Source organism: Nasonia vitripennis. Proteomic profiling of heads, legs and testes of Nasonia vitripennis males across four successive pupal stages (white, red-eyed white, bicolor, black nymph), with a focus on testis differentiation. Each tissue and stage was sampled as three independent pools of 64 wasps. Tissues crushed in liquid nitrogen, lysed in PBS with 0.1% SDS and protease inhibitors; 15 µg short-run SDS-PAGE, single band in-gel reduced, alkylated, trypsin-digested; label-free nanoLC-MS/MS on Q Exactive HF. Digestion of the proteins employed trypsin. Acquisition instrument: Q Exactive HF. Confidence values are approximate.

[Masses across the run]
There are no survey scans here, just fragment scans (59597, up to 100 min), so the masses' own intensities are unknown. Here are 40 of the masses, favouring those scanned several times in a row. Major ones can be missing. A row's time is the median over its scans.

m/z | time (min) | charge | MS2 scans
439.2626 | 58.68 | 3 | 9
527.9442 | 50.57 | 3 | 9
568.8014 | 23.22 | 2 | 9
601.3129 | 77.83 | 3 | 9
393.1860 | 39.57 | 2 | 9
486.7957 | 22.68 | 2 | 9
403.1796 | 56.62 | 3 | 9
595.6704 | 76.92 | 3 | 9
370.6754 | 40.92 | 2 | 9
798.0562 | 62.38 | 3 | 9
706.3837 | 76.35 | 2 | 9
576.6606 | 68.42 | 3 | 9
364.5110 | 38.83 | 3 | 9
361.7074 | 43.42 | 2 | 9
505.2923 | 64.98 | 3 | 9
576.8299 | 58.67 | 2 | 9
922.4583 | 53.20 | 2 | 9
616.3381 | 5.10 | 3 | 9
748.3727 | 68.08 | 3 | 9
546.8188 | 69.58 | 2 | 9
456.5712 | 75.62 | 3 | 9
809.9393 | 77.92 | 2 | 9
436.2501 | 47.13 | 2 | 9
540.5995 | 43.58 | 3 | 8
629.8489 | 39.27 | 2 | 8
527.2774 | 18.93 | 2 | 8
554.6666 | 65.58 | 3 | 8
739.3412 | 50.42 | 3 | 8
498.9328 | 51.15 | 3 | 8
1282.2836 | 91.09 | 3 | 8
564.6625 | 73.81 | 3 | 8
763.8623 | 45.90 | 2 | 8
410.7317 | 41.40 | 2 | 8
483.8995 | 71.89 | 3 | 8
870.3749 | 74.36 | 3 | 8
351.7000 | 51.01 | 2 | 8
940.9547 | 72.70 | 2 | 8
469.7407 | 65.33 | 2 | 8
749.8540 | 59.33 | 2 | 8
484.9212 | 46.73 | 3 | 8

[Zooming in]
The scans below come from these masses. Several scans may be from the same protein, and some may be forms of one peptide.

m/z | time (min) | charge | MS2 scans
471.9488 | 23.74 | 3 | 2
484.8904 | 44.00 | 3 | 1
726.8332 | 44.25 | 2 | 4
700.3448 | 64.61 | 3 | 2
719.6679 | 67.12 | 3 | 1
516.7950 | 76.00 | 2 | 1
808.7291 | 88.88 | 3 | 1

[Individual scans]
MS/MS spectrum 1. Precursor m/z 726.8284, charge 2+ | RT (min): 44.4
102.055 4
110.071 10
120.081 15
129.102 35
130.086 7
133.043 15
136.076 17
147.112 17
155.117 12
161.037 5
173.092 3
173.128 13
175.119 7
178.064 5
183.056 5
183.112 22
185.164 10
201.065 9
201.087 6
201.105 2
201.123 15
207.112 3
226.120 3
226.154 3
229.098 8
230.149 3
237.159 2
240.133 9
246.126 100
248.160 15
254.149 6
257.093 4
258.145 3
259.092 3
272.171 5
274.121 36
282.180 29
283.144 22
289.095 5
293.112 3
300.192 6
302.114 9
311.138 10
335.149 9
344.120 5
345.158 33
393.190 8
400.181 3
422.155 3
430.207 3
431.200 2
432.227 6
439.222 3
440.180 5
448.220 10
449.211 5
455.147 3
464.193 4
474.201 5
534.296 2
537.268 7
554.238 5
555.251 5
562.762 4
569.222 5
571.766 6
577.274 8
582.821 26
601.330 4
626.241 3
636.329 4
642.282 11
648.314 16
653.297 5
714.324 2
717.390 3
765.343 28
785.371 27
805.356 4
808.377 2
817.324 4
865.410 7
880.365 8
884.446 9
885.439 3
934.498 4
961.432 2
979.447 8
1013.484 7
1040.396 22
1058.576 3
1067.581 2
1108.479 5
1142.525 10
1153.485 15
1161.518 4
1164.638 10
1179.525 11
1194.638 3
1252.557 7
Peptide matches:
1. FYEEVHALEC[Carbamidomethyl]R 90%
Source protein: Nucleosome assembly protein 1-like 4 (A0A7M6UCW4)
Interpreted peaks: 102.06 -> E immonium | 110.07 -> H immonium | 120.08 -> F immonium | 133.04 -> C(cam) immonium | 136.08 -> Y immonium | 175.12 -> y1 | 283.14 -> a2 | 311.14 -> b2 | 335.15 -> y2 | 393.19 -> y6²⁺ | 422.16 -> YEE internal | 440.18 -> b3 | 464.19 -> y3 | 474.20 -> ALEC[Carbamidomethyl] internal | 562.76 -> y9-H2O²⁺ | 569.22 -> b4 | 571.77 -> y9²⁺ | 577.27 -> y4 | 648.31 -> y5 | 653.30 -> y10²⁺ | 785.37 -> y6 | 805.36 -> b6 | 884.45 -> y7 | 1013.48 -> y8 | 1142.53 -> y9
Probable co-eluting peptide: VTVIC[Carbamidomethyl]DPNDYEK, charge 2, m/z 726.84; its peaks: 147.11 -> y1 | 201.12 -> b2 | 300.19 -> b3 | 439.22 -> y3 | 765.34 -> y6 | 880.37 -> y7 | 1040.40 -> y8 | 1153.49 -> y9 | 1252.56 -> y10

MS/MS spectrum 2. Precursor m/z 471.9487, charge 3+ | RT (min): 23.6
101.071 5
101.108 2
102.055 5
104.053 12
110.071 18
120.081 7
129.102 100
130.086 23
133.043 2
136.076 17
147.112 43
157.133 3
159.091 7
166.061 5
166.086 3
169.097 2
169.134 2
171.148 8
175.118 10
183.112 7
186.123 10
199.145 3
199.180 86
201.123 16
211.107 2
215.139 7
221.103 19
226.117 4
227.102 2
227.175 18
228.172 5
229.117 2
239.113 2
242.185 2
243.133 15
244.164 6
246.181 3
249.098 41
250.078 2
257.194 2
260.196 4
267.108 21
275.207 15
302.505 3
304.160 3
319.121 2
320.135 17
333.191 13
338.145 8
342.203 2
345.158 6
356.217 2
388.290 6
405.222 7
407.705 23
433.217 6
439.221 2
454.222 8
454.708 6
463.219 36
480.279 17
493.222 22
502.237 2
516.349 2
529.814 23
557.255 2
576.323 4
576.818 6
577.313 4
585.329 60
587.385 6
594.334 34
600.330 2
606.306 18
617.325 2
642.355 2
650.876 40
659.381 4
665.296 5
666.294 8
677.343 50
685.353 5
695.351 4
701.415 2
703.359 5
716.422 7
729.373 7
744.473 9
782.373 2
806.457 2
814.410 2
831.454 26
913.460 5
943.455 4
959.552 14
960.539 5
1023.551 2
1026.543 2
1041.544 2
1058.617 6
Peptide matches:
1. IIEVKDEAQIKK 99%
Source protein: Nucleosome assembly protein 1-like 4 (A0A7M6UCW4)
Interpreted peaks: 101.07 -> Q immonium | 101.11 -> K immonium | 102.06 -> E immonium | 129.10 -> y1-H2O | 130.09 -> y1-NH3 | 147.11 -> y1 | 199.18 -> a2 | 227.18 -> b2 | 257.19 -> y2-H2O | 275.21 -> y2 | 342.20 -> IEV internal | 356.22 -> b3 | 388.29 -> y3 | 405.22 -> b7-H2O²⁺ | 480.28 -> y8²⁺ | 516.35 -> y4 | 529.81 -> y9²⁺ | 585.33 -> y10-H2O²⁺ | 587.39 -> y5 | 594.33 -> y10²⁺ | 650.88 -> y11²⁺ | 716.42 -> y6 | 831.45 -> y7 | 959.55 -> y8 | 1026.54 -> b9 | 1058.62 -> y9

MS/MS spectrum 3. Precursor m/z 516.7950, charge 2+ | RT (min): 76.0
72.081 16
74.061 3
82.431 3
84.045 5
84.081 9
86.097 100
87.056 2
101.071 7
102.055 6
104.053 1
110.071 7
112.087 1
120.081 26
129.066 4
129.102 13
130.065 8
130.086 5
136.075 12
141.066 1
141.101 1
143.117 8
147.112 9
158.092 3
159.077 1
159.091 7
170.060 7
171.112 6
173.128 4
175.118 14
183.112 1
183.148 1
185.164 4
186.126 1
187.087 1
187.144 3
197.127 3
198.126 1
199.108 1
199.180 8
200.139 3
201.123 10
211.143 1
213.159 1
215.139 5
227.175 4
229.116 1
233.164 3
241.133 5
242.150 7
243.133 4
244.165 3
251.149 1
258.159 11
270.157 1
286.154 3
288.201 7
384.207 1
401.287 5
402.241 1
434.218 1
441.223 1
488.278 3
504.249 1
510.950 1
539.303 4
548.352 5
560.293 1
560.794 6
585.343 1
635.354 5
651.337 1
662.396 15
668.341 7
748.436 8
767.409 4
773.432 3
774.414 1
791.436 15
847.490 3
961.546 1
Peptide matches:
1. AGLENFLLR 99%
Source protein: PX domain-containing protein (100122576, A0A7M7G7J8)
Interpreted peaks: 84.05 -> E-H2O immonium | 86.10 -> L/I immonium | 87.06 -> N immonium | 101.07 -> a2 | 102.06 -> E immonium | 112.09 -> R-NH3 immonium | 120.08 -> F immonium | 129.07 -> b2 | 143.12 -> GL-CO internal | 158.09 -> y1-NH3 | 171.11 -> GL internal | 175.12 -> y1 | 199.18 -> LL-CO internal | 215.14 -> LE-CO internal | 227.18 -> LL internal | 242.15 -> b3 | 243.13 -> LE internal | 288.20 -> y2 | 401.29 -> y3 | 548.35 -> y4 | 662.40 -> y5 | 773.43 -> y6-H2O | 774.41 -> y6-NH3 | 791.44 -> y6 | 961.55 -> y8
Probable co-eluting peptide: QGLIQELVEHNLR, charge 3, m/z 516.96; its peaks: 402.24 -> y3 | 539.30 -> y4 | 668.34 -> y5 | 767.41 -> y6

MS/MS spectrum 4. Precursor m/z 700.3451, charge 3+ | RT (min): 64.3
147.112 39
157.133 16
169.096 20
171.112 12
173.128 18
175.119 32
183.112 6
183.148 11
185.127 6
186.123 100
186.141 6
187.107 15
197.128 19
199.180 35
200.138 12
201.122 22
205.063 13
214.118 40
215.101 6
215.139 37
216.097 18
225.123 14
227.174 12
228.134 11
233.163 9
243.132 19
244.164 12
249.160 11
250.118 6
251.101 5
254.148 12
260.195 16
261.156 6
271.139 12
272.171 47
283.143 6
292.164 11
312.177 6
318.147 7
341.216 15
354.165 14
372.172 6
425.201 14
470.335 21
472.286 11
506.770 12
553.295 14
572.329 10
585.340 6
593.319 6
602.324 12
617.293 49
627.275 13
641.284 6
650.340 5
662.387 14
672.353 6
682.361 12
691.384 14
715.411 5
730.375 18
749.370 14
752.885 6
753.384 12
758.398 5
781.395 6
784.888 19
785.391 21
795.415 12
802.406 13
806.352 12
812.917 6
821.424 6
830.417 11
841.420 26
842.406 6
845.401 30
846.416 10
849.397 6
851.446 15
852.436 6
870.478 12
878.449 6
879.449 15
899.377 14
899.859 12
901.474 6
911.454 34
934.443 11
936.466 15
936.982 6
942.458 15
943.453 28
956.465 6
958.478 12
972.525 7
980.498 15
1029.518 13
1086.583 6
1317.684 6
Peptide matches:
1. NVGM[Oxidation]LAEM[Oxidation]LQEHDEPILK 99%
Source protein: Nucleosome assembly protein 1-like 4 (A0A7M6UCW4)
Interpreted peaks: 147.11 -> y1 | 186.12 -> a2 | 214.12 -> b2 | 260.20 -> y2 | 271.14 -> b3 | 318.15 -> GM[Oxidation]L internal | 470.34 -> y4 | 602.32 -> y10-H2O²⁺ | 749.37 -> y12²⁺ | 752.89 -> y13-CH4SO²⁺ | 784.89 -> y13²⁺ | 785.39 -> y13²⁺ isotope | 806.35 -> b14-H2O²⁺ | 841.42 -> y14²⁺ | 851.45 -> y7 | 911.45 -> y16-CH4SO²⁺ | 934.44 -> y16-H2O²⁺ | 943.45 -> y16²⁺ | 980.50 -> y8
Probable co-eluting peptide: EIEALDLPPM[Oxidation]EK, charge 2, m/z 700.85; its peaks: 243.13 -> b2 | 617.29 -> y5 | 730.38 -> y6 | 845.40 -> y7 | 1029.52 -> y9

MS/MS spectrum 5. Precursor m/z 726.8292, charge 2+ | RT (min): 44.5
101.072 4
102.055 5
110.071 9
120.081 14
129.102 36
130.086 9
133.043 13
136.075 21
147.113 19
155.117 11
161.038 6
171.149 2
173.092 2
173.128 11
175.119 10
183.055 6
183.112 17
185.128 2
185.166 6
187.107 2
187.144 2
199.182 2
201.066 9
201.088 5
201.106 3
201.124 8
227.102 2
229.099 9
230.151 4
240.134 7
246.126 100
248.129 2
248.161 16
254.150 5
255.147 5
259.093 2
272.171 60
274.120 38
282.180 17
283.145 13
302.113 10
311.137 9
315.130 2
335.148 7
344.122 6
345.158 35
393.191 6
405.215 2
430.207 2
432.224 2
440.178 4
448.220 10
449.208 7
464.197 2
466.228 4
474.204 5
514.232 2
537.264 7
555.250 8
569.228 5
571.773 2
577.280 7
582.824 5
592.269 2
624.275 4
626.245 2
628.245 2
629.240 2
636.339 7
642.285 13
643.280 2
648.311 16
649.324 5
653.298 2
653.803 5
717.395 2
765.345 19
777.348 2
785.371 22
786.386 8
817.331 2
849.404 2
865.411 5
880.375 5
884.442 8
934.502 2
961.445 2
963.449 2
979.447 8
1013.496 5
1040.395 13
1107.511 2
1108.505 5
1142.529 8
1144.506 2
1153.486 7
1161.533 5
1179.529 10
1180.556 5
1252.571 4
The same precursor as scan 1 and at about the same time. Shared peaks include that scan's y5, y6, y6²⁺, y7, y8, y9, y9²⁺ and y10²⁺.
Peptide matches:
1. FYEEVHALEC[Carbamidomethyl]R 99%
Source protein: Nucleosome assembly protein 1-like 4 (A0A7M6UCW4)
Interpreted peaks: 102.06 -> E immonium | 110.07 -> H immonium | 120.08 -> F immonium | 133.04 -> C(cam) immonium | 136.08 -> Y immonium | 175.12 -> y1 | 283.15 -> a2 | 311.14 -> b2 | 335.15 -> y2 | 393.19 -> y6²⁺ | 440.18 -> b3 | 464.20 -> y3 | 569.23 -> b4 | 571.77 -> y9²⁺ | 577.28 -> y4 | 648.31 -> y5 | 653.30 -> y10²⁺ | 785.37 -> y6 | 884.44 -> y7 | 1013.50 -> y8 | 1142.53 -> y9
Probable co-eluting peptide: VTVIC[Carbamidomethyl]DPNDYEK, charge 2, m/z 726.84; its peaks: 147.11 -> y1 | 201.12 -> b2 | 765.35 -> y6 | 880.38 -> y7 | 1040.40 -> y8 | 1153.49 -> y9

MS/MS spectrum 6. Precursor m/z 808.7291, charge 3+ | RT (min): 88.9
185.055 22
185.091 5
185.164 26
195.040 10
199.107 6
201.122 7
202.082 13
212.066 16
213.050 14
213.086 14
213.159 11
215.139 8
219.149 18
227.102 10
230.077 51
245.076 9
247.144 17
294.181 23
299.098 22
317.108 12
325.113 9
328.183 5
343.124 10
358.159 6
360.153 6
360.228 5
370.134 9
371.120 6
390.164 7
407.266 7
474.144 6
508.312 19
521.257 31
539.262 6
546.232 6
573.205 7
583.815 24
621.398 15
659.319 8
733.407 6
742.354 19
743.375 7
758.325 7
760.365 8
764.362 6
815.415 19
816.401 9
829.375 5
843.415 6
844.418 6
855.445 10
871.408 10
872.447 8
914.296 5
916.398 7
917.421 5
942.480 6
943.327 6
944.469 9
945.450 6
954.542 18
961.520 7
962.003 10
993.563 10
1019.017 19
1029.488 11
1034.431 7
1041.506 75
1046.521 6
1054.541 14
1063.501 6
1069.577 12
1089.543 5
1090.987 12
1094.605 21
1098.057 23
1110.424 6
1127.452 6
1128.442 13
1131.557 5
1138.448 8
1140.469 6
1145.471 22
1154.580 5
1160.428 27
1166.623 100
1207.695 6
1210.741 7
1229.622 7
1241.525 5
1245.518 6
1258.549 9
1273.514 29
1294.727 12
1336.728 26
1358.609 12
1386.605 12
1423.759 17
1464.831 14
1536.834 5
Peptide matches:
1. DNSADDENVKGIPDFWLTIFK 99%
Source protein: Nucleosome assembly protein 1-like 4 (A0A7M6UCW4)
Interpreted peaks: 185.09 -> PD-CO internal | 202.08 -> a2 | 212.07 -> b2-H2O | 213.05 -> b2-NH3 | 213.09 -> PD internal | 215.14 -> LT internal | 230.08 -> b2 | 245.08 -> DE internal | 294.18 -> y2 | 299.10 -> b3-H2O | 317.11 -> b3 | 360.15 -> PDF internal | 370.13 -> b4-H2O | 371.12 -> b4-NH3 | 407.27 -> y3 | 474.14 -> DDEN internal | 508.31 -> y4 | 546.23 -> PDFW internal | 583.82 -> y9²⁺ | 621.40 -> y5 | 659.32 -> PDFWL internal | 760.37 -> PDFWLT internal | 943.33 -> b9-NH3 | 954.54 -> y7 | 1019.02 -> y17²⁺ | 1054.54 -> y18²⁺ | 1069.58 -> y8 | 1089.54 -> y19-NH3²⁺ | 1098.06 -> y19²⁺ | 1127.45 -> b11-H2O | 1128.44 -> b11-NH3 | 1145.47 -> b11 | 1166.62 -> y9 | 1241.53 -> b12-NH3 | 1258.55 -> b12 | 1336.73 -> y11 | 1464.83 -> y12

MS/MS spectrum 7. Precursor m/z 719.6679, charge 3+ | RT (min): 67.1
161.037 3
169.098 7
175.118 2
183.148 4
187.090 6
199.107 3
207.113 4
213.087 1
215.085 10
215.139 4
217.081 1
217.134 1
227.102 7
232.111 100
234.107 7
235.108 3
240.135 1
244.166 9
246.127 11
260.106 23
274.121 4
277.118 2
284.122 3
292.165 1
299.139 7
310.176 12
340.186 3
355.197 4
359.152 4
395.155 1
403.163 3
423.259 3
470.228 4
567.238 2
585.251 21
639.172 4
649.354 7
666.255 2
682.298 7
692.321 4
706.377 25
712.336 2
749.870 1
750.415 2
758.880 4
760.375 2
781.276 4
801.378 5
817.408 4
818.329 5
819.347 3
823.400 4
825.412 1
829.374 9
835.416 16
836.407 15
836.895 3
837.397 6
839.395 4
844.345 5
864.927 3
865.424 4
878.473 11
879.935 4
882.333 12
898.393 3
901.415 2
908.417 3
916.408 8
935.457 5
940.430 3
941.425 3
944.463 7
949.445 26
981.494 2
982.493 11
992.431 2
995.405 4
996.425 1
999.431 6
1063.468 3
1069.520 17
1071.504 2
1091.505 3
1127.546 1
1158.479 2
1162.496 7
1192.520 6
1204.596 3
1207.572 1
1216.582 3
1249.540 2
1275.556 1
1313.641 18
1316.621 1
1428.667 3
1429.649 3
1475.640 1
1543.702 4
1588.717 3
Peptide matches:
1. C[Carbamidomethyl]VPEKDDPFSFEGPEIYK 99%
Source protein: Nucleosome assembly protein 1-like 4 (A0A7M6UCW4)
Interpreted peaks: 199.11 -> PE-CO internal | 207.11 -> FS-CO internal | 213.09 -> DP internal | 227.10 -> PE internal | 232.11 -> a2 | 235.11 -> FS internal | 260.11 -> b2 | 277.12 -> FE internal | 284.12 -> EGP internal | 292.17 -> y2-H2O | 299.14 -> b5-NH3²⁺ | 310.18 -> y2 | 340.19 -> PEI internal | 355.20 -> PEK internal | 423.26 -> y3 | 585.25 -> PEKDD internal | 649.35 -> y5 | 706.38 -> y6 | 817.41 -> y7-H2O | 835.42 -> y7 | 844.35 -> b7 | 949.45 -> y16²⁺ | 982.49 -> y8 | 1069.52 -> y9 | 1158.48 -> b10-NH3 | 1216.58 -> y10 | 1313.64 -> y11 | 1428.67 -> y12 | 1543.70 -> y13

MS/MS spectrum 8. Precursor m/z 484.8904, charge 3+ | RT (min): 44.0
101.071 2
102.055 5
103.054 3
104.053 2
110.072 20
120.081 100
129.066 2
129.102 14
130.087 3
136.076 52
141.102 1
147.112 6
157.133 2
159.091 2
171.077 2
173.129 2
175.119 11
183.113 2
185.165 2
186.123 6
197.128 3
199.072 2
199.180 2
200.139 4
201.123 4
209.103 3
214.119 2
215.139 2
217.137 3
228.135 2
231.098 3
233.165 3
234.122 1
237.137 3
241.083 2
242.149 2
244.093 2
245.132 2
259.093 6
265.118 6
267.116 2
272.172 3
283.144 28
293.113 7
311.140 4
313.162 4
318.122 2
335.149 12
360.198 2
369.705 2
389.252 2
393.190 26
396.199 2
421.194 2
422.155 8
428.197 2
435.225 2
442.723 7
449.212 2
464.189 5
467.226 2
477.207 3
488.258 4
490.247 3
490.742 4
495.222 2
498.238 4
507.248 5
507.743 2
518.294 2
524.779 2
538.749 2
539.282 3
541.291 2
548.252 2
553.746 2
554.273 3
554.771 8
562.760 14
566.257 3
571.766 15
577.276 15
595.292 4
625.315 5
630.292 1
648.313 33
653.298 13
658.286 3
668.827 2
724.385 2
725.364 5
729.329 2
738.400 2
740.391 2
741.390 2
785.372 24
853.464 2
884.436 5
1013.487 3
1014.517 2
The same neutral mass as scan 5, at another charge. Shared peaks include that scan's y4, y5, y6, y6²⁺, y7, y8, y9²⁺ and y10²⁺.
Peptide matches:
1. FYEEVHALEC[Carbamidomethyl]R 99%
Source protein: Nucleosome assembly protein 1-like 4 (A0A7M6UCW4)
Interpreted peaks: 102.06 -> E immonium | 110.07 -> H immonium | 120.08 -> F immonium | 136.08 -> Y immonium | 175.12 -> y1 | 209.10 -> HA internal | 231.10 -> EE-CO internal | 237.14 -> VH internal | 241.08 -> EE-H2O internal | 259.09 -> EE internal | 265.12 -> YE-CO internal | 283.14 -> a2 | 293.11 -> YE internal | 311.14 -> b2 | 318.12 -> y2-NH3 | 335.15 -> y2 | 393.19 -> y6²⁺ | 422.16 -> YEE internal | 442.72 -> y7²⁺ | 464.19 -> y3 | 495.22 -> EEVH internal | 498.24 -> y8-H2O²⁺ | 507.25 -> y8²⁺ | 562.76 -> y9-H2O²⁺ | 571.77 -> y9²⁺ | 577.28 -> y4 | 648.31 -> y5 | 653.30 -> y10²⁺ | 785.37 -> y6 | 884.44 -> y7 | 1013.49 -> y8

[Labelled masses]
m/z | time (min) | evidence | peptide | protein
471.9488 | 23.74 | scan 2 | IIEVKDEAQIKK | Nucleosome assembly protein 1-like 4 (A0A7M6UCW4)
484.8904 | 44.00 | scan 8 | FYEEVHALEC[Carbamidomethyl]R | Nucleosome assembly protein 1-like 4 (A0A7M6UCW4)
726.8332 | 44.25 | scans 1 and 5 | FYEEVHALEC[Carbamidomethyl]R | Nucleosome assembly protein 1-like 4 (A0A7M6UCW4)
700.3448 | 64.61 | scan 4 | NVGM[Oxidation]LAEM[Oxidation]LQEHDEPILK | Nucleosome assembly protein 1-like 4 (A0A7M6UCW4)
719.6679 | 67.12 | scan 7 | C[Carbamidomethyl]VPEKDDPFSFEGPEIYK | Nucleosome assembly protein 1-like 4 (A0A7M6UCW4)
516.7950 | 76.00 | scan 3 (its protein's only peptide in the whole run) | AGLENFLLR | PX domain-containing protein (A0A7M7G7J8) (rests on one peptide)
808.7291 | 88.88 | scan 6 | DNSADDENVKGIPDFWLTIFK | Nucleosome assembly protein 1-like 4 (A0A7M6UCW4)

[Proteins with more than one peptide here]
- Scans 1, 2, 4, 5, 6, 7 and 8: 5 peptides of Nucleosome assembly protein 1-like 4 (A0A7M6UCW4). These scans cover residues 75-85, 132-182 and 224-241 of its 386 residues.